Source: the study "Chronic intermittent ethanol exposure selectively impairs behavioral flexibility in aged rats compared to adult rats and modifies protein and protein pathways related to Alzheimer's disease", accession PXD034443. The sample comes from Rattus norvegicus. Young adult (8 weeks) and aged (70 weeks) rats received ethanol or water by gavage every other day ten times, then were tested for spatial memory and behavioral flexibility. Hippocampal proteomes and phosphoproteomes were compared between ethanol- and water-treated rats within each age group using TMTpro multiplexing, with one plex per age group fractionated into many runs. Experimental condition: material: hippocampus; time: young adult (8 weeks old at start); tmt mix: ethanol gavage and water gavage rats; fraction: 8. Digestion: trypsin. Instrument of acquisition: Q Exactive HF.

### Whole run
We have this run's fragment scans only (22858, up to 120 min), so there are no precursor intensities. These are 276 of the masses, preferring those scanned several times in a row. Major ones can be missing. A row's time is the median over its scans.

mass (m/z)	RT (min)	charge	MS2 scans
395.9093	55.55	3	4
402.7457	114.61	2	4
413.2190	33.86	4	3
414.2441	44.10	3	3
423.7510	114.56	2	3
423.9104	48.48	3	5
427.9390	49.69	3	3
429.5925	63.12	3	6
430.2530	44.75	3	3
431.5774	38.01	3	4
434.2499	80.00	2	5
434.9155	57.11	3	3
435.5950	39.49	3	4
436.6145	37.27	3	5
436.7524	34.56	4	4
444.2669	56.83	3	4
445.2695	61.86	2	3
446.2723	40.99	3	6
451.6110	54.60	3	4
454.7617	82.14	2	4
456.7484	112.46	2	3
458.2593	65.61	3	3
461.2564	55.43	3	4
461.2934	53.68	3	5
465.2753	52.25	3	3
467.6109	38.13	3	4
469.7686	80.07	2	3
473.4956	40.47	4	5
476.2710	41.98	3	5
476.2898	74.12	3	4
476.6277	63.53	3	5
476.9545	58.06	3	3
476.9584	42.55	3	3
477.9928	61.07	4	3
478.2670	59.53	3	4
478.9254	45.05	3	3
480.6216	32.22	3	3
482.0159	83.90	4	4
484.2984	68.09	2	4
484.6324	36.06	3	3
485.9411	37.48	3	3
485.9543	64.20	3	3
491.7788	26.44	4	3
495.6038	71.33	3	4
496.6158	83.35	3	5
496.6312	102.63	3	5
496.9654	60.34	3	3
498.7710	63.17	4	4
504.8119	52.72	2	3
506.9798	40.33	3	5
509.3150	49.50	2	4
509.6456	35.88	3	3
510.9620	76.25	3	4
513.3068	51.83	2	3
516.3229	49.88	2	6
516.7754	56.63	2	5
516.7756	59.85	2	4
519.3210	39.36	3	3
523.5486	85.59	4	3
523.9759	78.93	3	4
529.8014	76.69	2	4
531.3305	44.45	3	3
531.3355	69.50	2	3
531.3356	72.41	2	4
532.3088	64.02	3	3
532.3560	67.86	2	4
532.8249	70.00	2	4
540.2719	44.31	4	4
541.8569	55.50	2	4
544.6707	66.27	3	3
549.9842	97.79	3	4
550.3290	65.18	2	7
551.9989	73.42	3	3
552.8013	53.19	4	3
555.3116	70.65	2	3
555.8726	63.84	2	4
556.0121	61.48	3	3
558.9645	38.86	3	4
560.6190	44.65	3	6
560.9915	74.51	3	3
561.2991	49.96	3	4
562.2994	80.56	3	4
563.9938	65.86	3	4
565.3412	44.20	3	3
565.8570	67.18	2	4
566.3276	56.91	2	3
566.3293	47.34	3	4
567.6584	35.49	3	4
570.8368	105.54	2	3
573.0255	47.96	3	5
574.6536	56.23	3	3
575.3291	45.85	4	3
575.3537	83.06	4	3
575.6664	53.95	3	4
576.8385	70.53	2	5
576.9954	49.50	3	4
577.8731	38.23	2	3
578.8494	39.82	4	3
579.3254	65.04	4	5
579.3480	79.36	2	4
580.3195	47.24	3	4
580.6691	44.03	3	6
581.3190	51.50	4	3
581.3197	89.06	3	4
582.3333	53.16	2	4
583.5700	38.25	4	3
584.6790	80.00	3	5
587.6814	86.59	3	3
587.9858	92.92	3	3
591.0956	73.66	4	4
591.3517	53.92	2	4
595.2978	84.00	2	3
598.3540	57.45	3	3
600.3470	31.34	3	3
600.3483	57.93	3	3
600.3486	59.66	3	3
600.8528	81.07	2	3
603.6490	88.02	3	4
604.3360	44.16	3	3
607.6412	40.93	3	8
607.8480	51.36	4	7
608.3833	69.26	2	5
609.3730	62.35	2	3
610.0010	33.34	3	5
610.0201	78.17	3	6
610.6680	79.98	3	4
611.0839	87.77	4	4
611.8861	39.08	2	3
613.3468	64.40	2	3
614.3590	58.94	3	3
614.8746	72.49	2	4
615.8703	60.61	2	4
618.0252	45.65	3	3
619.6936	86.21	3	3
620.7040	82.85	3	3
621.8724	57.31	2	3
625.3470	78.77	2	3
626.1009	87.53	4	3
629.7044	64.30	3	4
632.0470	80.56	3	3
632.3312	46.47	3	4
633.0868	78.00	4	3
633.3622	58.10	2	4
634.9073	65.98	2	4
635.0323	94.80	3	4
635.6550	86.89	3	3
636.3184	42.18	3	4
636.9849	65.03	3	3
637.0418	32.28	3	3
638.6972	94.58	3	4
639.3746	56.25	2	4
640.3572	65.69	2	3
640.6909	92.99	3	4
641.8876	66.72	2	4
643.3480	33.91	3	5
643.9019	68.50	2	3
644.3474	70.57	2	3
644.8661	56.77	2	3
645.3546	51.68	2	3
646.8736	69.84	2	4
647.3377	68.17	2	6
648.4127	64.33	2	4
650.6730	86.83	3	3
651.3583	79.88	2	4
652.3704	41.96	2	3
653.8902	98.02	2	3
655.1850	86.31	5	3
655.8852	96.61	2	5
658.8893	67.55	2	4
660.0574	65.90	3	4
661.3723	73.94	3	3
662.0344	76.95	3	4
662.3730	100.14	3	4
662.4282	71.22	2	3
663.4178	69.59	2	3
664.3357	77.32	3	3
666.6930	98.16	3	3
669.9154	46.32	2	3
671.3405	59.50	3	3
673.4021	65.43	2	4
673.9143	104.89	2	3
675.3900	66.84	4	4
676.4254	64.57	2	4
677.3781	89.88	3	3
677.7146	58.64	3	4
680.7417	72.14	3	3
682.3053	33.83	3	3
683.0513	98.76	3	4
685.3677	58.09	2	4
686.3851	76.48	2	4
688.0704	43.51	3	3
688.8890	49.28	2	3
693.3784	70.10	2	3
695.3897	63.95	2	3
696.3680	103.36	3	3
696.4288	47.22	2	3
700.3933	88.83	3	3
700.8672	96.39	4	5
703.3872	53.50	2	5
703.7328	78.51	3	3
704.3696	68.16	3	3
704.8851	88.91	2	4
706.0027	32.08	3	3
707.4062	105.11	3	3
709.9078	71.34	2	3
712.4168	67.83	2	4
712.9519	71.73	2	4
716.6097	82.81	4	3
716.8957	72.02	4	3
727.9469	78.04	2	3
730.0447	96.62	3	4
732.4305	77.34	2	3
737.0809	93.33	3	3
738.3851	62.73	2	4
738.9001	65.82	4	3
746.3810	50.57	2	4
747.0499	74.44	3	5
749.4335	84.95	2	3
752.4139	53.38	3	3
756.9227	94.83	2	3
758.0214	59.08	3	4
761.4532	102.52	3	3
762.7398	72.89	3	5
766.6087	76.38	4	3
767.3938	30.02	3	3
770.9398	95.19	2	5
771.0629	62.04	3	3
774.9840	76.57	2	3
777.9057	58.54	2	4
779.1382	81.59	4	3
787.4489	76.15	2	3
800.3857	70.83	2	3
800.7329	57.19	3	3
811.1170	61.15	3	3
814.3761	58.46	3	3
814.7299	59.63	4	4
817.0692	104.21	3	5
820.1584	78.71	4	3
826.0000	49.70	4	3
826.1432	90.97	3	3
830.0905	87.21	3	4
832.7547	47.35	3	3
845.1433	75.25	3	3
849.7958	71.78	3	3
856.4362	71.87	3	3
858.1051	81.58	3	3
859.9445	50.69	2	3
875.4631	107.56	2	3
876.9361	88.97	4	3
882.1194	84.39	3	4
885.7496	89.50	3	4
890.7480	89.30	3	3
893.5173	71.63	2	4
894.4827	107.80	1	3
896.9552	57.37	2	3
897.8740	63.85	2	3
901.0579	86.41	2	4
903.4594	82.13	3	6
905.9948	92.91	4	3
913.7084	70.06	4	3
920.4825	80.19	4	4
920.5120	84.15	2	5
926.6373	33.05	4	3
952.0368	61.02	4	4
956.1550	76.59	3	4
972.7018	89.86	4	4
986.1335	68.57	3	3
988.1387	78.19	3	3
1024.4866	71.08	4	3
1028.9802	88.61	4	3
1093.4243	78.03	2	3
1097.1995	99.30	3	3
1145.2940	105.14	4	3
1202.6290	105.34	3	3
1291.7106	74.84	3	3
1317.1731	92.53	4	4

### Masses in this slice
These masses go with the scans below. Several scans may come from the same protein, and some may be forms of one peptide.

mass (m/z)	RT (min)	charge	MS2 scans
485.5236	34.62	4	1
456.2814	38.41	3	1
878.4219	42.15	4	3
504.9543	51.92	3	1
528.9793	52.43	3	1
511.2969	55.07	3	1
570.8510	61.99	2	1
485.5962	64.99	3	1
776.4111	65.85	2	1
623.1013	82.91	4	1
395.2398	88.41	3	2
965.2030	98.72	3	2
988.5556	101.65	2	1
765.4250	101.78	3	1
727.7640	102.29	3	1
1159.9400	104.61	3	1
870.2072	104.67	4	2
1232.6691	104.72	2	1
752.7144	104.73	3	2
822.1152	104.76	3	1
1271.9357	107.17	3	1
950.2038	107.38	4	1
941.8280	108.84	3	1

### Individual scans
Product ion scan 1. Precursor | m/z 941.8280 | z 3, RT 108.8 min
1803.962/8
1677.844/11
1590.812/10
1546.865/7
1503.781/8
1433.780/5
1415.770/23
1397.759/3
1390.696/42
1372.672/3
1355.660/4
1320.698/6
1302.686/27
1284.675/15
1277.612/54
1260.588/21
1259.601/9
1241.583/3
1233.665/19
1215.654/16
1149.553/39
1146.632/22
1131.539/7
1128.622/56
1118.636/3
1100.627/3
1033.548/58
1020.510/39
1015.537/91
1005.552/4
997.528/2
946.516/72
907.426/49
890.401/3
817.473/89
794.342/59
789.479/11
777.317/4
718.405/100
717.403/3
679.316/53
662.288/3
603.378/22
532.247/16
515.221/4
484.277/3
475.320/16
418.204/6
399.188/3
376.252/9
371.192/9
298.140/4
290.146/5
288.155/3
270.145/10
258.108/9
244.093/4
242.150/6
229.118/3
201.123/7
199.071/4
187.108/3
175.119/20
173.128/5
Ions assigned:
175.119	y(1) +R
290.146	y(2) +D
418.204	y(3) +Q
532.247	y(4) +N
679.316	y(5) +F
794.342	y(6) +D
907.426	y(7) +L
1020.510	y(8) +I
1149.553	y(9) +E
1277.612	y(10) +Q
1390.696	y(11) +I
1503.781	y(12) +L
1590.812	y(13) +S
1677.844	y(14) +S
376.252	b(1) +[TMTpro]-A
475.320	b(2) +V
603.378	b(3) +Q
718.405	b(4) +D
817.473	b(5) +V
946.516	b(6) +E
1033.548	b(7) +S
1146.632	b(8) +L
1233.665	b(9) +S
1320.698	b(10) +S
1433.780	b(11) +L
1546.865	b(12) +I
1803.962	b(14) +QE
515.221	y(4)-NH3
662.288	y(5)-NH3
777.317	y(6)-NH3
890.401	y(7)-NH3
1131.539	y(9)-H2O
1259.601	y(10)-H2O
1260.588	y(10)-NH3
1015.537	b(7)-H2O
1128.622	b(8)-H2O
1215.654	b(9)-H2O
1302.686	b(10)-H2O
1415.770	b(11)-H2O
789.479	a(5)
1005.552	a(7)
1118.636	a(8)
173.128	internal SL-CO
201.123	internal SL
229.118	internal VE
242.150	internal IQ
244.093	internal QD
258.108	internal QE
270.145	internal SLS-H2O
288.155	internal SLS
371.192	internal IQE
484.277	internal LIQE
First choice: [TMTpro]-AVQDVESLSSLIQEILDFNQDR
How sure: 99%
From: E3 ubiquitin-protein ligase RNF14 (Rnf14, A6J3G1)

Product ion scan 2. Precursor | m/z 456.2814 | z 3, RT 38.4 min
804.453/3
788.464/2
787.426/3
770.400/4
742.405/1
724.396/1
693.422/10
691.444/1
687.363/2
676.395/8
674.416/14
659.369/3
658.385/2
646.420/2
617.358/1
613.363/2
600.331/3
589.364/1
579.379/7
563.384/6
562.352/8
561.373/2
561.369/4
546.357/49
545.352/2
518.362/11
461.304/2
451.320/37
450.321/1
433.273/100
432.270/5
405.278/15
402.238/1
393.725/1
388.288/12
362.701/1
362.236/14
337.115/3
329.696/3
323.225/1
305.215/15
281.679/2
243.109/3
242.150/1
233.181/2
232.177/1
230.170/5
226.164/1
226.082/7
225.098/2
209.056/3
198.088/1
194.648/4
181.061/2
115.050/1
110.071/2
Ions assigned:
451.320	y(1) +K[TMTpro]
226.164	y(1)++
579.379	y(2) +Q
693.422	y(3) +N
362.236	b(1) +[TMTpro]-G
433.273	b(2) +A
546.357	b(3) +L
674.416	b(4) +Q
788.464	b(5) +N
561.369	y(2)-H2O
562.352	y(2)-NH3
281.679	y(2)-NH3++
676.395	y(3)-NH3
804.453	y(4)-NH3
405.278	a(2)
518.362	a(3)
646.420	a(4)
242.150	internal LQ
243.109	internal QN
305.215	cleaved tag
First choice: [TMTpro]-GALQNQK[TMTpro]
How sure: 99%
From: Glutamate receptor ionotropic, NMDA 1 (Grin1, P35439)

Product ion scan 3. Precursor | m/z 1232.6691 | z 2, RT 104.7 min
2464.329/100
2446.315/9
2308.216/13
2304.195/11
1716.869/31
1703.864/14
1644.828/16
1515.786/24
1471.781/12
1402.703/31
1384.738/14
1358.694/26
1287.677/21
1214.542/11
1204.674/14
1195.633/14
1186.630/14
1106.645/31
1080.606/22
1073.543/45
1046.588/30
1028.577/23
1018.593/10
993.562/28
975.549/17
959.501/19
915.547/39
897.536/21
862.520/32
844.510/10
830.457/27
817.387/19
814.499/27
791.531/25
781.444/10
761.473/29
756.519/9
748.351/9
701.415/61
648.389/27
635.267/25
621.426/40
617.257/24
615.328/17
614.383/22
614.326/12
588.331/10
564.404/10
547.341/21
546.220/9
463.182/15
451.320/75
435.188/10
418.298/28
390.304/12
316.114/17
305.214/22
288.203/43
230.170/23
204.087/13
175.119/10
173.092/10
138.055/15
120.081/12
Ions assigned:
451.320	y(1) +K[TMTpro]
564.404	y(2) +L
621.426	y(3) +G
791.531	y(5) +GL
1080.606	y(7) +C[Carbamidomethyl]E
1195.633	y(8) +D
1358.694	y(9) +Y
1471.781	y(10) +I
1703.864	y(12) +TM
959.501	y(14)++ +TI
418.298	b(1) +[TMTpro]-I
547.341	b(2) +E
648.389	b(3) +T
761.473	b(4) +I
862.520	b(5) +T
993.562	b(6) +M
1106.645	b(7) +I
1384.738	b(9) +YD
844.510	b(5)-H2O
975.549	b(6)-H2O
390.304	a(1)
2464.329	parent
305.214	cleaved tag
First choice: [TMTpro]-IETITMIYDC[Carbamidomethyl]EGLGLK[TMTpro]
How sure: 99%
From: SEC14-like protein 2 (Sec14l2, Q99MS0)

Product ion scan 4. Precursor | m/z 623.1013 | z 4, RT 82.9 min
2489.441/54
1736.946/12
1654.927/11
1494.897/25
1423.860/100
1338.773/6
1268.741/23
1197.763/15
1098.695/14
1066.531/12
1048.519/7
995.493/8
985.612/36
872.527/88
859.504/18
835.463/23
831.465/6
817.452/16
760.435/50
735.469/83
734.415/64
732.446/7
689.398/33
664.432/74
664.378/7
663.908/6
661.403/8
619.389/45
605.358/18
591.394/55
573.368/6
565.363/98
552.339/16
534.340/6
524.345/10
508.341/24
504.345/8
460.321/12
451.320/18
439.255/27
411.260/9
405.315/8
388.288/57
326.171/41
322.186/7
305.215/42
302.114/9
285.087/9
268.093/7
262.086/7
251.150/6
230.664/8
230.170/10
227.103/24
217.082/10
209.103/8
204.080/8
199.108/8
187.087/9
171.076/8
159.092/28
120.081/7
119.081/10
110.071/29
Ions assigned:
451.320	y(1) +K[TMTpro]
508.341	y(2) +G
565.363	y(3) +G
664.432	y(4) +V
735.469	y(5) +A
872.527	y(6) +H
985.612	y(7) +L
1098.695	y(8) +I
1197.763	y(9) +V
663.908	y(10)++ +E
1423.860	y(11) +P
1494.897	y(12) +A
1654.927	y(13) +C[Carbamidomethyl]
619.389	b(2) +K[TMTpro]W
734.415	b(3) +D
835.463	b(4) +T
995.493	b(5) +C[Carbamidomethyl]
1066.531	b(6) +A
817.452	b(4)-H2O
1048.519	b(6)-H2O
405.315	a(1)
591.394	a(2)
199.108	internal PE-CO
209.103	internal HA
217.082	internal DT
227.103	internal PE
251.150	internal LH
262.086	internal TC[Carbamidomethyl]
302.114	internal WD
322.186	internal LHA
326.171	internal PEV
439.255	internal PEVI
552.339	internal PEVIL
689.398	internal PEVILH
110.071	imm(H)
159.092	imm(W)
305.215	cleaved tag
First choice: K[TMTpro]WDTC[Carbamidomethyl]APEVILHAVGGK[TMTpro]
How sure: 85%
Competing matches: [TMTpro]-KWDTC[Carbamidomethyl]APEVILHAVGGK[TMTpro] (15%)
The fragments leave the site open.
From: 3'(2'),5'-bisphosphate nucleotidase 1 (Bpnt1, Q9Z1N4)

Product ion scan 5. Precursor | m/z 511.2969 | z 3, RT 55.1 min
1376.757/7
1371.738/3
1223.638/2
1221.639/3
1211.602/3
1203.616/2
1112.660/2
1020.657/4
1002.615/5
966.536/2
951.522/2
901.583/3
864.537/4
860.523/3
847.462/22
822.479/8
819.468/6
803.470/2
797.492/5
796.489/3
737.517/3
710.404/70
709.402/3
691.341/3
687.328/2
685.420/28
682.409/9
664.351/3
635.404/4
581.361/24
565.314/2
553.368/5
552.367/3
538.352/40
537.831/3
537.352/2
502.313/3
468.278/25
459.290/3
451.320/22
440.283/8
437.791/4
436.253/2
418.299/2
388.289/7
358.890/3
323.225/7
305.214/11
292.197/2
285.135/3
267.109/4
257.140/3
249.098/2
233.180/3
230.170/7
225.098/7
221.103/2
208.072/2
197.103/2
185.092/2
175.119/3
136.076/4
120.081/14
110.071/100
Ions assigned:
451.320	y(1) +K[TMTpro]
538.352	y(2) +S
685.420	y(3) +F
822.479	y(4) +H
951.522	y(5) +E
468.278	b(1) +[TMTpro]-Y
581.361	b(2) +I
710.404	b(3) +E
847.462	b(4) +H
440.283	a(1)
553.368	a(2)
682.409	a(3)
819.468	a(4)
249.098	internal EH-H2O
257.140	internal HF-CO
267.109	internal EH
285.135	internal HF
110.071	imm(H)
120.081	imm(F)
136.076	imm(Y)
305.214	cleaved tag
First choice: [TMTpro]-YIEHFSK[TMTpro]
How sure: 99%
From: [Pyruvate dehydrogenase (acetyl-transferring)] kinase isozyme 2, mitochondrial (Pdk2, Q64536)

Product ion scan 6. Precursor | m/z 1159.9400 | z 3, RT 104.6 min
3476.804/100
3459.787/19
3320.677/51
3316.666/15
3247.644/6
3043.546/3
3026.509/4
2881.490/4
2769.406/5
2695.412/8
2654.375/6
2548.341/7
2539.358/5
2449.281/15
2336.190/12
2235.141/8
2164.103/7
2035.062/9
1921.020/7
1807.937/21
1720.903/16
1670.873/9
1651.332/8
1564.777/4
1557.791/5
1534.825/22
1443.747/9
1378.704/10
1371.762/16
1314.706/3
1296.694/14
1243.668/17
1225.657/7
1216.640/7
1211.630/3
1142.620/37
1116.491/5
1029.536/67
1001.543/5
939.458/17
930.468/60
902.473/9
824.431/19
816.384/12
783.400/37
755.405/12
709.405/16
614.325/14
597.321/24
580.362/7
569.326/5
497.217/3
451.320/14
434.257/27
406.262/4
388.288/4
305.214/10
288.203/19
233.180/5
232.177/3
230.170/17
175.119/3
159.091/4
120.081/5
Ions assigned:
451.320	y(1) +K[TMTpro]
580.362	y(2) +E
709.405	y(3) +E
824.431	y(4) +D
939.458	y(5) +D
1371.762	y(6) +K[TMTpro]
1534.825	y(7) +Y
1720.903	y(8) +W
1807.937	y(9) +S
1921.020	y(10) +L
2035.062	y(11) +N
2164.103	y(12) +E
2235.141	y(13) +A
2336.190	y(14) +T
2449.281	y(15) +L
2548.341	y(16) +V
2695.412	y(17) +F
2881.490	y(18) +W
434.257	b(1) +[TMTpro]-E
597.321	b(2) +Y
783.400	b(3) +W
930.468	b(4) +F
1029.536	b(5) +V
1142.620	b(6) +L
1243.668	b(7) +T
1314.706	b(8) +A
1443.747	b(9) +E
1557.791	b(10) +N
1670.873	b(11) +L
2539.358	b(15)
2654.375	b(16) +D
2769.406	b(17) +D
1225.657	b(7)-H2O
1296.694	b(8)-H2O
406.262	a(1)
569.326	a(2)
755.405	a(3)
902.473	a(4)
1001.543	a(5)
497.217	internal YWF
120.081	imm(F)
159.091	imm(W)
305.214	cleaved tag
First choice: [TMTpro]-EYWFVLTAENLSWYK[TMTpro]DDEEK[TMTpro]
How sure: 99%
From: Dynamin-1 (Dnm1, P21575)

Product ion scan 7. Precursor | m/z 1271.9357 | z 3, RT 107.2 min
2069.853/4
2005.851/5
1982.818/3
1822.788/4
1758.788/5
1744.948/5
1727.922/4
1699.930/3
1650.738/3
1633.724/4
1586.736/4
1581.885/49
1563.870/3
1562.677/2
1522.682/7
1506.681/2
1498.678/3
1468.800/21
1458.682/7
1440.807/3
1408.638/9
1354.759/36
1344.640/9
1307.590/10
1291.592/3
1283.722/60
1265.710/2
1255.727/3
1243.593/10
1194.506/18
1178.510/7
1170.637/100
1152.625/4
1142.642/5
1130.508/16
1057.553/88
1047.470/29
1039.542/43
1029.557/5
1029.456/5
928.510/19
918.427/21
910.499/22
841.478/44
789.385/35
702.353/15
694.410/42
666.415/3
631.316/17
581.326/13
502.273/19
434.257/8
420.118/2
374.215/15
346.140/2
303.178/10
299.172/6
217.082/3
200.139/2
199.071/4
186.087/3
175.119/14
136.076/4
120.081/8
Ions assigned:
175.119	y(1) +R
303.178	y(2) +Q
374.215	y(3) +A
502.273	y(4) +Q
631.316	y(5) +E
702.353	y(6) +A
789.385	y(7) +S
918.427	y(8) +E
1047.470	y(9) +E
1194.506	y(10) +M[Oxidation]
1307.590	y(11) +L
1408.638	y(12) +T
1522.682	y(13) +N
1650.738	y(14) +Q
1822.788	y(16) +GD
1982.818	y(17) +C[Carbamidomethyl]
2069.853	y(18) +S
434.257	b(1) +[TMTpro]-E
581.326	b(2) +F
694.410	b(3) +I
841.478	b(4) +F
928.510	b(5) +S
1057.553	b(6) +E
1170.637	b(7) +L
1283.722	b(8) +L
1354.759	b(9) +A
1468.800	b(10) +N
1581.885	b(11) +L
1744.948	b(12) +Y
1029.456	y(9)-H2O
1130.508	y(10)-CH4SO
1243.593	y(11)-CH4SO
1344.640	y(12)-CH4SO
1458.682	y(13)-CH4SO
1586.736	y(14)-CH4SO
1633.724	y(14)-NH3
1758.788	y(16)-CH4SO
2005.851	y(18)-CH4SO
910.499	b(5)-H2O
1039.542	b(6)-H2O
1152.625	b(7)-H2O
1265.710	b(8)-H2O
1563.870	b(11)-H2O
1727.922	b(12)-NH3
666.415	a(3)
1029.557	a(6)
1142.642	a(7)
1255.727	a(8)
1440.807	a(10)
186.087	internal AN
199.071	internal SE-H2O
217.082	internal SE
299.172	internal LAN
420.118	internal SC[Carbamidomethyl]GD
120.081	imm(F)
136.076	imm(Y)
First choice: [TMTpro]-EFIFSELLANLYSC[Carbamidomethyl]GDQNTLM[Oxidation]EESAEQAQR
How sure: 99%
From: Dynamin-1 (Dnm1, P21575)

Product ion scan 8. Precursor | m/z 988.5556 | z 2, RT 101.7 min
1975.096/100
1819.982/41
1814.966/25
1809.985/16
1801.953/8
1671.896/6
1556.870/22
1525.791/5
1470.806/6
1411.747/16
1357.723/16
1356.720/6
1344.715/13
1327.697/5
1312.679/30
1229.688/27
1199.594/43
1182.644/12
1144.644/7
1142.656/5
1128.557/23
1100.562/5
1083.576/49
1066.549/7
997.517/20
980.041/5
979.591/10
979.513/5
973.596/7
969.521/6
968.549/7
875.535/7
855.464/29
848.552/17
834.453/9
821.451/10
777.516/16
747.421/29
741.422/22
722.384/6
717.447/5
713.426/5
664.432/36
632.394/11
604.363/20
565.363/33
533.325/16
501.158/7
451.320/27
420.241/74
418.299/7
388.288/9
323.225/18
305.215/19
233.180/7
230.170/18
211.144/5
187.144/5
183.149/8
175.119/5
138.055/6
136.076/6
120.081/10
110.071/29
Ions assigned:
451.320	y(1) +K[TMTpro]
565.363	y(2) +N
664.432	y(3) +V
777.516	y(4) +I
848.552	y(5) +A
979.591	y(6) +M
1142.656	y(7) +Y
1229.688	y(8) +S
1344.715	y(9) +D
1556.870	y(11) +LV
420.241	b(1) +[TMTpro]-N[Deamidated]
533.325	b(2) +L
632.394	b(3) +V
747.421	b(4) +D
834.453	b(5) +S
997.517	b(6) +Y
1128.557	b(7) +M
1199.594	b(8) +A
1312.679	b(9) +I
1411.747	b(10) +V
1525.791	b(11) +N
1327.697	y(9)-NH3
979.513	b(6)-H2O
969.521	a(6)
1100.562	a(7)
980.041	parent-NH3++
136.076	imm(Y)
305.215	cleaved tag
First choice: [TMTpro]-N[Deamidated]LVDSYMAIVNK[TMTpro]
How sure: 99%
From: Dynamin-1 (Dnm1, P21575)

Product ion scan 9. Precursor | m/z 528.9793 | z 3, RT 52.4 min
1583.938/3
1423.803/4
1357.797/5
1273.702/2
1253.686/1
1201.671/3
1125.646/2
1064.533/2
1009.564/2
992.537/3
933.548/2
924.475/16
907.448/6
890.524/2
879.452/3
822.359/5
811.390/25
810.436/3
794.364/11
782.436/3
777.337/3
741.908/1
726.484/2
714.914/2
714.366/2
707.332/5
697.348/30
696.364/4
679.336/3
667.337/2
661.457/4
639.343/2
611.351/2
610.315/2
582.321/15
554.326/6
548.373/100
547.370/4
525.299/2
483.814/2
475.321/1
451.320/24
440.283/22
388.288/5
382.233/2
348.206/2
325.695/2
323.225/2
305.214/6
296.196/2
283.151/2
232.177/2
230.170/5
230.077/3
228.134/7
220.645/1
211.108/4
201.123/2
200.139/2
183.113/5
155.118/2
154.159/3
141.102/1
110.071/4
Ions assigned:
451.320	y(1) +K[TMTpro]
548.373	y(2) +P
661.457	y(3) +I
890.524	y(6) +GGD
924.475	b(6)
907.448	b(6)-NH3
230.077	internal GGD
305.214	cleaved tag
First choice: [TMTpro]-INYGGDIPK[TMTpro]
How sure: 98%
From: SEC14-like protein 2 (Sec14l2, Q99MS0)

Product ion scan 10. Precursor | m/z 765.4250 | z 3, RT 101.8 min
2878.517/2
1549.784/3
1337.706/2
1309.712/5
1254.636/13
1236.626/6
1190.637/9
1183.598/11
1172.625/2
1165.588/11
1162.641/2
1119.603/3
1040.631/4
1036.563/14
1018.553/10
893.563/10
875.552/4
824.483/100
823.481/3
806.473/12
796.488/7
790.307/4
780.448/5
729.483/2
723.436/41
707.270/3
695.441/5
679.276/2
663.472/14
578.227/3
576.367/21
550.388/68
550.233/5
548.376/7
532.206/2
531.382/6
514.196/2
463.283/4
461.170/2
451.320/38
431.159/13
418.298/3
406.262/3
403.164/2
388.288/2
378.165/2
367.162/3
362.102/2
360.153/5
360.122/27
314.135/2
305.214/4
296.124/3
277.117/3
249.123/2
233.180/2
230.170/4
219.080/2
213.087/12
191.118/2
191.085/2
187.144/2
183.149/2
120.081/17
Ions assigned:
451.320	y(1) +K[TMTpro]
550.388	y(2) +V
663.472	y(3) +I
893.563	y(5) +ET
1040.631	y(6) +F
406.262	b(1) +[TMTpro]-T
463.283	b(2) +G
576.367	b(3) +L
723.436	b(4) +F
824.483	b(5) +T
1036.563	b(7) +PD
1183.598	b(8) +M[Oxidation]
1254.636	b(9) +A
875.552	y(5)-H2O
806.473	b(5)-H2O
1018.553	b(7)-H2O
1119.603	b(8)-CH4SO
1165.588	b(8)-H2O
1190.637	b(9)-CH4SO
1236.626	b(9)-H2O
1337.706	b(10)-CH4SO
548.376	a(3)
695.441	a(4)
796.488	a(5)
191.085	internal M[Oxidation]A-CO
213.087	internal PD
219.080	internal M[Oxidation]A
249.123	internal FT
277.117	internal FE
296.124	internal TPD-H2O
314.135	internal TPD
360.122	internal PDM[Oxidation]
360.153	internal FET-H2O
378.165	internal FET
431.159	internal PDM[Oxidation]A
461.170	internal TPDM[Oxidation]
578.227	internal PDM[Oxidation]AF
707.270	internal PDM[Oxidation]AFE
120.081	imm(F)
305.214	cleaved tag
First choice: [TMTpro]-TGLFTPDM[Oxidation]AFETIVK[TMTpro]
How sure: 99%
From: a variant or close relative of Dynamin-1 (Dnm1, P21575)

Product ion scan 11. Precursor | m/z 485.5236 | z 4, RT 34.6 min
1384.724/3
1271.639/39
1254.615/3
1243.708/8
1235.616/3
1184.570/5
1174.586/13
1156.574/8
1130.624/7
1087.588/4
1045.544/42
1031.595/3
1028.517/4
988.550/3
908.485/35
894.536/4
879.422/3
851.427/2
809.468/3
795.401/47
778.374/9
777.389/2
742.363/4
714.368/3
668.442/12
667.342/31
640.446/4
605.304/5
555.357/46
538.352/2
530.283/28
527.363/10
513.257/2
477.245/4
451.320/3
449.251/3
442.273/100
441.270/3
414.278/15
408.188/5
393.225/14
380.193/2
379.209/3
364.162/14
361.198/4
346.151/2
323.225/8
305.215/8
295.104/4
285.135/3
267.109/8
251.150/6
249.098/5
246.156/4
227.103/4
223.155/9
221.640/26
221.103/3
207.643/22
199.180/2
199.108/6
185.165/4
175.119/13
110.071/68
Ions assigned:
175.119	y(1) +R
246.156	y(2) +A
393.225	y(3) +F
530.283	y(4) +H
667.342	y(5) +H
795.401	y(6) +Q
908.485	y(7) +I
1045.544	y(8) +H
1174.586	y(9) +E
1271.639	y(10) +P
1384.724	y(11) +L
442.273	b(1) +[TMTpro]-H
221.640	b(1)++
555.357	b(2) +L
668.442	b(3) +L
894.536	b(5) +PE
1031.595	b(6) +H
513.257	y(4)-NH3
778.374	y(6)-NH3
1028.517	y(8)-NH3
1156.574	y(9)-H2O
1254.615	y(10)-NH3
414.278	a(1)
527.363	a(2)
640.446	a(3)
199.108	internal PE-CO
223.155	internal HI-CO
227.103	internal PE
249.098	internal EH-H2O
251.150	internal HI
267.109	internal EH
285.135	internal HF
346.151	internal PEH-H2O
364.162	internal PEH
379.209	internal HIQ
380.193	internal EHI
477.245	internal LPEH
605.304	internal PEHIQ
742.363	internal PEHIQH
110.071	imm(H)
305.215	cleaved tag
First choice: [TMTpro]-HLLPEHIQHHFAR
How sure: 99%
From: Mitochondrial intermediate peptidase (Mipep, Q01992)

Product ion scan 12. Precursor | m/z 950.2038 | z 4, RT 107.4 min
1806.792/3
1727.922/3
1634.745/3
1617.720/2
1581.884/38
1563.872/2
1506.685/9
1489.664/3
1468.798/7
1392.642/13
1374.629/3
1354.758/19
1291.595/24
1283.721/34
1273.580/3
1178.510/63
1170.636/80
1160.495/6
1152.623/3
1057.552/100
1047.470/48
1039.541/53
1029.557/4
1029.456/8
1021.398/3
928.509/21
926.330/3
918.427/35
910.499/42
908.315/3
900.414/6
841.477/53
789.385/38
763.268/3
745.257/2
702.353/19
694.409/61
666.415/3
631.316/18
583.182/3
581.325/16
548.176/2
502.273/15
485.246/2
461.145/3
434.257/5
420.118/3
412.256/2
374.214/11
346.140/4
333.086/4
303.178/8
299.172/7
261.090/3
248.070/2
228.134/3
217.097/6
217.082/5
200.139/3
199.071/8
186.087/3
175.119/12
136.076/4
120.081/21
Relative to scan 7, the neutral mass is about 16.00 Da lighter. Shared peaks include scan 7's y(2), y(3), y(4), y(5), y(6), y(7), y(8) and y(9). Moved by the same mass: scan 7's y(10) to 1178.510, y(11) to 1291.595, y(12) to 1392.642, y(13) to 1506.685, y(14) to 1634.745.
Ions assigned:
175.119	y(1) +R
303.178	y(2) +Q
374.214	y(3) +A
502.273	y(4) +Q
631.316	y(5) +E
702.353	y(6) +A
789.385	y(7) +S
918.427	y(8) +E
1047.470	y(9) +E
1178.510	y(10) +M
1291.595	y(11) +L
1392.642	y(12) +T
1506.685	y(13) +N
1634.745	y(14) +Q
1806.792	y(16) +GD
434.257	b(1) +[TMTpro]-E
581.325	b(2) +F
694.409	b(3) +I
841.477	b(4) +F
928.509	b(5) +S
1057.552	b(6) +E
1170.636	b(7) +L
1283.721	b(8) +L
1354.758	b(9) +A
1468.798	b(10) +N
1581.884	b(11) +L
485.246	y(4)-NH3
900.414	y(8)-H2O
1029.456	y(9)-H2O
1160.495	y(10)-H2O
1273.580	y(11)-H2O
1374.629	y(12)-H2O
1489.664	y(13)-NH3
1617.720	y(14)-NH3
910.499	b(5)-H2O
1039.541	b(6)-H2O
1152.623	b(7)-H2O
1563.872	b(11)-H2O
1727.922	b(12)-NH3
666.415	a(3)
1029.557	a(6)
186.087	internal AN
199.071	internal SE-H2O
200.139	internal NL-CO
217.082	internal SE
228.134	internal NL
248.070	internal SC[Carbamidomethyl]
261.090	internal ME
299.172	internal LAN
333.086	internal C[Carbamidomethyl]GD
412.256	internal LLAN
420.118	internal SC[Carbamidomethyl]GD
461.145	internal C[Carbamidomethyl]GDQ
120.081	imm(F)
136.076	imm(Y)
First choice: [TMTpro]-EFIFSELLANLYSC[Carbamidomethyl]GDQNTLMEESAEQAQR
How sure: 99%
From: Dynamin-1 (Dnm1, P21575)

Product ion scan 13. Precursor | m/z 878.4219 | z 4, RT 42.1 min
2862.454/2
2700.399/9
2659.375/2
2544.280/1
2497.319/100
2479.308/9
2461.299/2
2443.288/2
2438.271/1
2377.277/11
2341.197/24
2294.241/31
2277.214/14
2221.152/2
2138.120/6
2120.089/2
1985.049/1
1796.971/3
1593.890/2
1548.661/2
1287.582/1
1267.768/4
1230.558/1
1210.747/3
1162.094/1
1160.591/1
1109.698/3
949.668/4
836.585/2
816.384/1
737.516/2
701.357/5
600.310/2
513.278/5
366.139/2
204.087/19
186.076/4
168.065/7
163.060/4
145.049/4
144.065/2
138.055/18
Ions assigned:
513.278	y(5)
600.310	y(6) +S
701.357	y(7) +T
816.384	y(8) +D
737.516	b(1) +[TMTpro]-K[TMTpro]
836.585	b(2) +V
949.668	b(3) +I
1109.698	b(4) +C[Carbamidomethyl]
1210.747	b(5) +T
1267.768	b(6) +G
1593.890	b(9) +PND
138.055	ox HexNAc fragment
144.065	ox HexNAc fragment
168.065	ox HexNAc-2H2O
186.076	ox HexNAc-H2O
204.087	ox HexNAc
366.139	ox HexHexNAc
2294.241	Y0
2497.319	Y1
2700.399	Y2
2862.454	Y3
First choice: [TMTpro]-K[TMTpro]VIC[Carbamidomethyl]TGPN[Glycan:HexNAc2Hex5]DTSPGSPR
How sure: 90%
From: Glutamate receptor ionotropic, NMDA 1 (Grin1, P35439)

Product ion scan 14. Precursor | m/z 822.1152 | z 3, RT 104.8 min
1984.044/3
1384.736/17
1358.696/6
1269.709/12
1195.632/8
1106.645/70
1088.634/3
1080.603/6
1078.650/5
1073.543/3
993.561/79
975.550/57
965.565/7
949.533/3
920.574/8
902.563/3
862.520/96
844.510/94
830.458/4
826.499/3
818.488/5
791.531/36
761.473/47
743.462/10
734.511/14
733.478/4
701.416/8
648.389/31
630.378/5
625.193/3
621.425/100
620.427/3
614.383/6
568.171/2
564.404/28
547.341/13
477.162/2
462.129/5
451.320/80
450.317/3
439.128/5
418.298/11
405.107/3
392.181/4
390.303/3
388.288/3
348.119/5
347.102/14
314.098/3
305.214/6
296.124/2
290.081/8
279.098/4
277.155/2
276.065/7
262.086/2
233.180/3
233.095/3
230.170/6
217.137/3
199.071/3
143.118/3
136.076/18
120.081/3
Same neutral mass as scan 3, in a different charge state and at about the same time. Shared peaks include scan 3's b(9), y(1), y(2), y(3), y(5), y(7), y(8) and y(9).
Ions assigned:
451.320	y(1) +K[TMTpro]
564.404	y(2) +L
621.425	y(3) +G
734.511	y(4) +L
791.531	y(5) +G
920.574	y(6) +E
1080.603	y(7) +C[Carbamidomethyl]
1195.632	y(8) +D
1358.696	y(9) +Y
418.298	b(1) +[TMTpro]-I
547.341	b(2) +E
648.389	b(3) +T
761.473	b(4) +I
862.520	b(5) +T
993.561	b(6) +M
1106.645	b(7) +I
1269.709	b(8) +Y
1384.736	b(9) +D
902.563	y(6)-H2O
630.378	b(3)-H2O
743.462	b(4)-H2O
844.510	b(5)-H2O
975.550	b(6)-H2O
1088.634	b(7)-H2O
390.303	a(1)
733.478	a(4)
965.565	a(6)
1078.650	a(7)
233.095	internal TM
262.086	internal C[Carbamidomethyl]E-CO
276.065	internal DC[Carbamidomethyl]
277.155	internal IY
279.098	internal YD
290.081	internal C[Carbamidomethyl]E
347.102	internal C[Carbamidomethyl]EG
392.181	internal IYD
405.107	internal DC[Carbamidomethyl]E
439.128	internal YDC[Carbamidomethyl]
462.129	internal DC[Carbamidomethyl]EG
568.171	internal YDC[Carbamidomethyl]E
136.076	imm(Y)
305.214	cleaved tag
First choice: [TMTpro]-IETITMIYDC[Carbamidomethyl]EGLGLK[TMTpro]
How sure: 99%
From: SEC14-like protein 2 (Sec14l2, Q99MS0)

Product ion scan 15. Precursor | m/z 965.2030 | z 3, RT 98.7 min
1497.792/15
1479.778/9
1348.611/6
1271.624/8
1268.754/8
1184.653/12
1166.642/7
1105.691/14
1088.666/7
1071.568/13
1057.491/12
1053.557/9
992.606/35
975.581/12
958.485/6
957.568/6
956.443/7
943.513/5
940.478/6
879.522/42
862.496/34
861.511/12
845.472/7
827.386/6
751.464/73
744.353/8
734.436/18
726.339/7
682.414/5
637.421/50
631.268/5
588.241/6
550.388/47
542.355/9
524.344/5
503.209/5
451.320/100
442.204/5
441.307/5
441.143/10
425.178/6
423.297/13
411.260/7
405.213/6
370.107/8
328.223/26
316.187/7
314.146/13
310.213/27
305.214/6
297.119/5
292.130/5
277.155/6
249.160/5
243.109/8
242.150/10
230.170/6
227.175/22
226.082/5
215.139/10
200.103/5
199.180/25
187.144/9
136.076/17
Ions assigned:
451.320	y(1) +K[TMTpro]
550.388	y(2) +V
637.421	y(3) +S
751.464	y(4) +N
879.522	y(5) +Q
992.606	y(6) +L
1105.691	y(7) +L
1268.754	y(8) +Y
227.175	b(2) +II
328.223	b(3) +T
441.307	b(4) +I
542.355	b(5) +T
943.513	b(9)
1071.568	b(10) +Q
1184.653	b(11) +I
1497.792	b(14) +QNA
861.511	y(5)-H2O
862.496	y(5)-NH3
975.581	y(6)-NH3
1088.666	y(7)-NH3
310.213	b(3)-H2O
423.297	b(4)-H2O
524.344	b(5)-H2O
682.414	b(7)-H2O
1053.557	b(10)-H2O
1166.642	b(11)-H2O
1479.778	b(14)-H2O
199.180	a(2)
187.144	internal IT-CO
200.103	internal AQ
215.139	internal IT
242.150	internal QI
243.109	internal QN
249.160	internal YL-CO
277.155	internal YL
292.130	internal QY
314.146	internal QNA
316.187	internal TIT
405.213	internal QYL
442.204	internal QNAQ
136.076	imm(Y)
305.214	cleaved tag
First choice: IITITGTQDQIQNAQYLLQNSVK[TMTpro]
How sure: 99%
From: Heterogeneous nuclear ribonucleoprotein K (Hnrnpk, P61980)

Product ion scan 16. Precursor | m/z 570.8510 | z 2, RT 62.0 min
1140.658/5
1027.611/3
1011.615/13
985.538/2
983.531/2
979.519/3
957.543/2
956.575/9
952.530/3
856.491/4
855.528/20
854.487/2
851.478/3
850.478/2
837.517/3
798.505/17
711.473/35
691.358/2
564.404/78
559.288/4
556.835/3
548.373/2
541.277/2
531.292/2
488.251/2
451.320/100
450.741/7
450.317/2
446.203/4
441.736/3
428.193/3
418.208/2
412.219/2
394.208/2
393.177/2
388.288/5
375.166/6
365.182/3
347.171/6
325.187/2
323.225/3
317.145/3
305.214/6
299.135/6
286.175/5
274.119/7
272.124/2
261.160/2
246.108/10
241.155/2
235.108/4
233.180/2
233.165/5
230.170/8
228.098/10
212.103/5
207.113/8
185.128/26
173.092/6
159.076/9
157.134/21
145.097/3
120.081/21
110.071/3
Ions assigned:
451.320	y(1) +K[TMTpro]
564.404	y(2) +L
711.473	y(3) +F
798.505	y(4) +S
855.528	y(5) +G
956.575	y(6) +T
1027.611	y(7) +A
185.128	b(2) +IA
286.175	b(3) +T
837.517	y(5)-H2O
325.187	b(4)-H2O
412.219	b(5)-H2O
559.288	b(6)-H2O
157.134	a(2)
145.097	internal AT-CO
159.076	internal TG
173.092	internal AT
207.113	internal SF-CO
228.098	internal TGS-H2O
233.165	internal FL-CO
235.108	internal SF
246.108	internal TGS
261.160	internal FL
317.145	internal ATGS
393.177	internal TGSF
120.081	imm(F)
305.214	cleaved tag
First choice: IATGSFLK[TMTpro]
How sure: 99%
From: Bifunctional phosphoribosylaminoimidazole carboxylase/phosphoribosylaminoimidazole succinocarboxamide synthetase (Paics, P51583)

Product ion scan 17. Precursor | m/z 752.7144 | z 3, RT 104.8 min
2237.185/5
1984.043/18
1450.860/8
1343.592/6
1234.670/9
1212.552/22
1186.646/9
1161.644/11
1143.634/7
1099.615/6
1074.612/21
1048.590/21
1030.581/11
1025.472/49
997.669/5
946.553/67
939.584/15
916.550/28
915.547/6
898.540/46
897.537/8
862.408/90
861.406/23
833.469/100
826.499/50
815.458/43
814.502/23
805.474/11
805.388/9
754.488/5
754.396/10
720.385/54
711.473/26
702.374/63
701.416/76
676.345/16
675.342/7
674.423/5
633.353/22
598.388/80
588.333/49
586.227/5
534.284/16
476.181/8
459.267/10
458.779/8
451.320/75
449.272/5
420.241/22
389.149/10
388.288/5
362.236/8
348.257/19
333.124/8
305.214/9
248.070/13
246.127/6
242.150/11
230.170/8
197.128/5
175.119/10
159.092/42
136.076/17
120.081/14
Ions assigned:
175.119	y(1) +R
459.267	y(4) +ANV
675.342	y(6) +SE
861.406	y(8) +GE
362.236	b(1) +[TMTpro]-G
588.333	b(3) +PE
701.416	b(4) +L
814.502	b(5) +L
915.547	b(6) +T
897.537	b(6)-H2O
120.081	imm(F)
159.092	imm(W)
305.214	cleaved tag
First choice: [TMTpro]-GPELLTM[Oxidation]WFGESEANVR
How sure: 99%
From: Transitional endoplasmic reticulum ATPase (Vcp, P46462)

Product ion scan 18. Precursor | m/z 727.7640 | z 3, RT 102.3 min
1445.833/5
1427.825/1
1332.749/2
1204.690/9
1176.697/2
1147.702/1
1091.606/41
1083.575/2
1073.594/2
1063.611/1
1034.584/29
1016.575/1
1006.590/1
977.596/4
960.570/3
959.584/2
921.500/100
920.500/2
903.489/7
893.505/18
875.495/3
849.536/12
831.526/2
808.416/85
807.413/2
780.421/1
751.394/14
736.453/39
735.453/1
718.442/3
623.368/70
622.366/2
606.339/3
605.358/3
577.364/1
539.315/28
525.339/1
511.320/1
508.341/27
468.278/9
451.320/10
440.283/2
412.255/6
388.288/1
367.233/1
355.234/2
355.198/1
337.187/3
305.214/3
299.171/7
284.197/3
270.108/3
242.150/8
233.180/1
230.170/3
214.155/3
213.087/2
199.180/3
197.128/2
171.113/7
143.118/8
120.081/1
Ions assigned:
451.320	y(1) +K[TMTpro]
508.341	y(2) +G
623.368	y(3) +N[Deamidated]
736.453	y(4) +I
849.536	y(5) +L
977.596	y(6) +Q
1147.702	y(8) +GL
468.278	b(1) +[TMTpro]-Y
539.315	b(2) +A
751.394	b(4) +PD
808.416	b(5) +G
921.500	b(6) +I
1034.584	b(7) +I
1091.606	b(8) +G
1204.690	b(9) +L
1332.749	b(10) +Q
1445.833	b(11) +L
605.358	y(3)-H2O
606.339	y(3)-NH3
718.442	y(4)-H2O
960.570	y(6)-NH3
903.489	b(6)-H2O
1016.575	b(7)-H2O
1073.594	b(8)-H2O
1427.825	b(11)-H2O
440.283	a(1)
511.320	a(2)
780.421	a(5)
893.505	a(6)
1006.590	a(7)
1063.611	a(8)
1176.697	a(9)
143.118	internal GI-CO
171.113	internal GI
213.087	internal PD
214.155	internal LQ-CO
242.150	internal LQ
270.108	internal PDG
284.197	internal GII
299.171	internal GLQ
355.234	internal LQL
412.255	internal IGLQ
305.214	cleaved tag
First choice: [TMTpro]-YAPDGIIGLQLIN[Deamidated]GK[TMTpro]
How sure: 99%
From: Glutamate receptor ionotropic, NMDA 1 (Grin1, P35439)

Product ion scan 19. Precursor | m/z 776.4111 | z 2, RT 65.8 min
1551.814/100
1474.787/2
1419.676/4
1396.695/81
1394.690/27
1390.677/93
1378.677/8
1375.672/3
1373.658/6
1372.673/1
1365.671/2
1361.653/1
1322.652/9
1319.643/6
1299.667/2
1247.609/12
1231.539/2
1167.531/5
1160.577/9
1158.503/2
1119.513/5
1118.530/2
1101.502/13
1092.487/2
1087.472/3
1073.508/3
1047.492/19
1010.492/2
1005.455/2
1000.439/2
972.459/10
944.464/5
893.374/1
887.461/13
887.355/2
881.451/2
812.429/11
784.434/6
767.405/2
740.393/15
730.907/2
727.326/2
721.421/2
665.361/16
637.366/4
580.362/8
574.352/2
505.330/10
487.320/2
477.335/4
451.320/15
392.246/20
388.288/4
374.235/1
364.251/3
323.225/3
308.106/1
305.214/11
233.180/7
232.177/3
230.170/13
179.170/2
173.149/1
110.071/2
Ions assigned:
451.320	y(1) +K[TMTpro]
580.362	y(2) +E
740.393	y(3) +C[Carbamidomethyl]
887.461	y(4) +F
1047.492	y(5) +C[Carbamidomethyl]
1160.577	y(6) +I
392.246	b(1) +[TMTpro]-S
505.330	b(2) +I
665.361	b(3) +C[Carbamidomethyl]
812.429	b(4) +F
972.459	b(5) +C[Carbamidomethyl]
1101.502	b(6) +E
487.320	b(2)-H2O
364.251	a(1)
477.335	a(2)
637.366	a(3)
784.434	a(4)
944.464	a(5)
1073.508	a(6)
767.405	parent-H2O++
1551.814	parent
305.214	cleaved tag
First choice: [TMTpro]-SIC[Carbamidomethyl]FC[Carbamidomethyl]EK[TMTpro]
How sure: 99%
From: E3 ubiquitin-protein ligase RNF14 (Rnf14, A6J3G1)

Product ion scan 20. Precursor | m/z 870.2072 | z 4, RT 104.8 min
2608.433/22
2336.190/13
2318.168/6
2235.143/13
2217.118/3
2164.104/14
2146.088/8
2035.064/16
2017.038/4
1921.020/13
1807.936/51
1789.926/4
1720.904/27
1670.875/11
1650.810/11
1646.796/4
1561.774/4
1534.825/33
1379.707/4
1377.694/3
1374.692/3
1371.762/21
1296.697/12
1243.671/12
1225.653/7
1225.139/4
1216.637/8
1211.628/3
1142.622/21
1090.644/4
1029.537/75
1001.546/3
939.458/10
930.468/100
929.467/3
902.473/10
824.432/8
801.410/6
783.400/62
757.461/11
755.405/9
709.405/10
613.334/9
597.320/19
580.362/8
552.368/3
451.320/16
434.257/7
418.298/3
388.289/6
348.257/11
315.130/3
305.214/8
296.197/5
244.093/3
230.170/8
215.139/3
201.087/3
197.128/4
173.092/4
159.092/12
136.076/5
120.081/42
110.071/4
Same neutral mass as scan 6, at another charge and at about the same time. Recurring here: scan 6's y(7), y(8), y(9), y(10), y(11), y(12), y(13) and y(14).
Ions assigned:
451.320	y(1) +K[TMTpro]
580.362	y(2) +E
709.405	y(3) +E
824.432	y(4) +D
939.458	y(5) +D
1371.762	y(6) +K[TMTpro]
1534.825	y(7) +Y
1720.904	y(8) +W
1807.936	y(9) +S
1921.020	y(10) +L
2035.064	y(11) +N
2164.104	y(12) +E
2235.143	y(13) +A
2336.190	y(14) +T
1225.139	y(15)++ +L
434.257	b(1) +[TMTpro]-E
597.320	b(2) +Y
783.400	b(3) +W
930.468	b(4) +F
1029.537	b(5) +V
1142.622	b(6) +L
1243.671	b(7) +T
1670.875	b(11)
1789.926	y(9)-H2O
2017.038	y(11)-H2O
2146.088	y(12)-H2O
2217.118	y(13)-H2O
2318.168	y(14)-H2O
1216.637	y(15)-NH3++
1225.653	b(7)-H2O
1296.697	b(8)-H2O
755.405	a(3)
902.473	a(4)
1001.546	a(5)
173.092	internal TA
197.128	internal LT-H2O
201.087	internal AE
215.139	internal LT
244.093	internal EN
315.130	internal AEN
120.081	imm(F)
136.076	imm(Y)
159.092	imm(W)
305.214	cleaved tag
First choice: [TMTpro]-EYWFVLTAENLSWYK[TMTpro]DDEEK[TMTpro]
How sure: 99%
From: Dynamin-1 (Dnm1, P21575)

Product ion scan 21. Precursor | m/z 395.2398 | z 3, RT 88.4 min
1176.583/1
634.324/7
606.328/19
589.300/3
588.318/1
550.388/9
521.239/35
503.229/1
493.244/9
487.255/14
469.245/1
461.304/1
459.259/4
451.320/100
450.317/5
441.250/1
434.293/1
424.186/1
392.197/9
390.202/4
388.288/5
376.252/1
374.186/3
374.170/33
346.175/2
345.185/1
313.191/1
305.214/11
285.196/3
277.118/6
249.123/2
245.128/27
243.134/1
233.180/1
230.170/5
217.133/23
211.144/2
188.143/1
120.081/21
Ions assigned:
451.320	y(1) +K[TMTpro]
550.388	y(2) +V
245.128	b(2) +FP
392.197	b(3) +F
521.239	b(4) +E
634.324	b(5) +L
434.293	y(1)-NH3
374.186	b(3)-H2O
503.229	b(4)-H2O
217.133	a(2)
493.244	a(4)
606.328	a(5)
243.134	internal EL
249.123	internal FE-CO
277.118	internal FE
374.170	internal PFE
390.202	internal FEL
487.255	internal PFEL
120.081	imm(F)
305.214	cleaved tag
First choice: FPFELVK[TMTpro]
How sure: 80%
Competing matches: FPFEIVK[TMTpro] (20%)
I/L variants: identical fragment masses.
From: Dynamin-1 (Dnm1, P21575) (or a close relative)

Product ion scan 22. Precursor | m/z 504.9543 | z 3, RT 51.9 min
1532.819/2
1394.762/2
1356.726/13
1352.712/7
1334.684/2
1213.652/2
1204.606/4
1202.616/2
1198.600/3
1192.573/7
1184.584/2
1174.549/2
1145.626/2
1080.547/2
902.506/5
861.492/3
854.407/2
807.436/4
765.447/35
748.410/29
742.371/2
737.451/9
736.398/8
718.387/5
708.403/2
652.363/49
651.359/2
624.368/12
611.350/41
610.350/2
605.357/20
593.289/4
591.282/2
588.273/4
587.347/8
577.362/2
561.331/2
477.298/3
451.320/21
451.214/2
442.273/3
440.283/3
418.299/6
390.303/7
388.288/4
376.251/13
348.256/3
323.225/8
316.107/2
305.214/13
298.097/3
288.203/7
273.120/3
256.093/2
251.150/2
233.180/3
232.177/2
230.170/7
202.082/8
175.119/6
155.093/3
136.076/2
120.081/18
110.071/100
Ions assigned:
451.320	y(1) +K[TMTpro]
611.350	y(2) +C[Carbamidomethyl]
748.410	y(3) +H
861.492	y(4) +L
376.251	b(1) +[TMTpro]-A
652.363	b(3) +EF
765.447	b(4) +L
902.506	b(5) +H
348.256	a(1)
477.298	a(2)
624.368	a(3)
737.451	a(4)
251.150	internal LH
298.097	internal HC[Carbamidomethyl]
110.071	imm(H)
120.081	imm(F)
305.214	cleaved tag
First choice: [TMTpro]-AEFLHC[Carbamidomethyl]K[TMTpro]
How sure: 98%
From: Dynamin-1 (Dnm1, P21575) (or a close relative)

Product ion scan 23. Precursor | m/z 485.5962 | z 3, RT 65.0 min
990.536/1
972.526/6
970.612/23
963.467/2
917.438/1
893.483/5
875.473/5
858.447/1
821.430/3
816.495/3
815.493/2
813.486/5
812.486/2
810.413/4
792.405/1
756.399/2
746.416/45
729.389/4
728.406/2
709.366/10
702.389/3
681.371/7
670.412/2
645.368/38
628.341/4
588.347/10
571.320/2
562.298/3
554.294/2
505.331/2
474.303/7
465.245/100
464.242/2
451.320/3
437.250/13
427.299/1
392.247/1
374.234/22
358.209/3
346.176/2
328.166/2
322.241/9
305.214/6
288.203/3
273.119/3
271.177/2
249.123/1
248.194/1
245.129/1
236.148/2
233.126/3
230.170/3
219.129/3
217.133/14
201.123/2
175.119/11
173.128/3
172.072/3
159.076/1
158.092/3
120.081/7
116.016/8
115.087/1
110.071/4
Ions assigned:
175.119	y(1) +R
288.203	y(2) +I
474.303	y(4) +VS
588.347	y(5) +N
645.368	y(6) +G
746.416	y(7) +T
893.483	y(8) +F
990.536	y(9) +P
465.245	b(1) +[TMTpro]-C[Carbamidomethyl]
562.298	b(2) +P
709.366	b(3) +F
810.413	b(4) +T
158.092	y(1)-NH3
271.177	y(2)-NH3
358.209	y(3)-NH3
571.320	y(5)-NH3
628.341	y(6)-NH3
728.406	y(7)-H2O
729.389	y(7)-NH3
875.473	y(8)-H2O
972.526	y(9)-H2O
792.405	b(4)-H2O
963.467	b(6)-H2O
437.250	a(1)
681.371	a(3)
159.076	internal TG
172.072	internal GN
173.128	internal SI-CO
201.123	internal SI
217.133	internal PF-CO
245.129	internal PF
249.123	internal FT
273.119	internal TGN
328.166	internal PFT-H2O
346.176	internal PFT
120.081	imm(F)
305.214	cleaved tag
First choice: [TMTpro]-C[Carbamidomethyl]PFTGNVSIR
How sure: 99%
From: Small ribosomal subunit protein uS17 (Rps11, P62282)

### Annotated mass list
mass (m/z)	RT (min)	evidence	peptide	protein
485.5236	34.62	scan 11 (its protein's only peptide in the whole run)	[TMTpro]-HLLPEHIQHHFAR	Mipep (rests on one peptide)
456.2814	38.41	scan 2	[TMTpro]-GALQNQK[TMTpro]	Grin1
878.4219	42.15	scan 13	[TMTpro]-K[TMTpro]VIC[Carbamidomethyl]TGPN[Glycan:HexNAc2Hex5]DTSPGSPR	Grin1
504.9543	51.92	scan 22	[TMTpro]-AEFLHC[Carbamidomethyl]K[TMTpro]	Dnm1 (or a close relative)
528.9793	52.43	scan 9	[TMTpro]-INYGGDIPK[TMTpro]	Sec14l2
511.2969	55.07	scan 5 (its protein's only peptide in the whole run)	[TMTpro]-YIEHFSK[TMTpro]	Pdk2 (rests on one peptide)
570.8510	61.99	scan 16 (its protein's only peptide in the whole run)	IATGSFLK[TMTpro]	Paics (rests on one peptide)
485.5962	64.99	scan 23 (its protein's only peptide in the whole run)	[TMTpro]-C[Carbamidomethyl]PFTGNVSIR	Rps11 (rests on one peptide)
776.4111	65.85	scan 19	[TMTpro]-SIC[Carbamidomethyl]FC[Carbamidomethyl]EK[TMTpro]	Rnf14
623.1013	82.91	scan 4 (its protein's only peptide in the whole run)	K[TMTpro]WDTC[Carbamidomethyl]APEVILHAVGGK[TMTpro] (site uncertain)	Bpnt1 (rests on one peptide)
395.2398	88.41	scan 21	FPFELVK[TMTpro] (I or L uncertain)	Dnm1 (or a close relative)
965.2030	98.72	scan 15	IITITGTQDQIQNAQYLLQNSVK[TMTpro]	Hnrnpk
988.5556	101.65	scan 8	[TMTpro]-N[Deamidated]LVDSYMAIVNK[TMTpro]	Dnm1
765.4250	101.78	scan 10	[TMTpro]-TGLFTPDM[Oxidation]AFETIVK[TMTpro]	a variant or close relative of Dnm1
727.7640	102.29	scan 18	[TMTpro]-YAPDGIIGLQLIN[Deamidated]GK[TMTpro]	Grin1
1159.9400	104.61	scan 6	[TMTpro]-EYWFVLTAENLSWYK[TMTpro]DDEEK[TMTpro]	Dnm1
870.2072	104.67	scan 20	[TMTpro]-EYWFVLTAENLSWYK[TMTpro]DDEEK[TMTpro]	Dnm1
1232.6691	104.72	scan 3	[TMTpro]-IETITMIYDC[Carbamidomethyl]EGLGLK[TMTpro]	Sec14l2
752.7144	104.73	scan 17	[TMTpro]-GPELLTM[Oxidation]WFGESEANVR	Vcp
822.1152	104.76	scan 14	[TMTpro]-IETITMIYDC[Carbamidomethyl]EGLGLK[TMTpro]	Sec14l2
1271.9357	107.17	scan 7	[TMTpro]-EFIFSELLANLYSC[Carbamidomethyl]GDQNTLM[Oxidation]EESAEQAQR	Dnm1
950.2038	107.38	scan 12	[TMTpro]-EFIFSELLANLYSC[Carbamidomethyl]GDQNTLMEESAEQAQR	Dnm1
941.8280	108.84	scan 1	[TMTpro]-AVQDVESLSSLIQEILDFNQDR	Rnf14

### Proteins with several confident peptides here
- Scans 1 and 19: 2 peptides of E3 ubiquitin-protein ligase RNF14 (Rnf14, A6J3G1). These scans cover residues 192-213 and 226-232 of its 479 residues.
- Scans 2, 13 and 18: 3 peptides of Glutamate receptor ionotropic, NMDA 1 (Grin1, P35439). These scans cover residues 261-275, 433-448 and 907-913 of its 938 residues.
- Scans 3, 9 and 14: 2 peptides of SEC14-like protein 2 (Sec14l2, Q99MS0). These scans cover residues 146-161 and 258-266 of its 403 residues.
- Scans 6, 7, 8, 10, 12, 20, 21 and 22: 6 peptides of Dynamin-1 (Dnm1, P21575) or of its close relatives.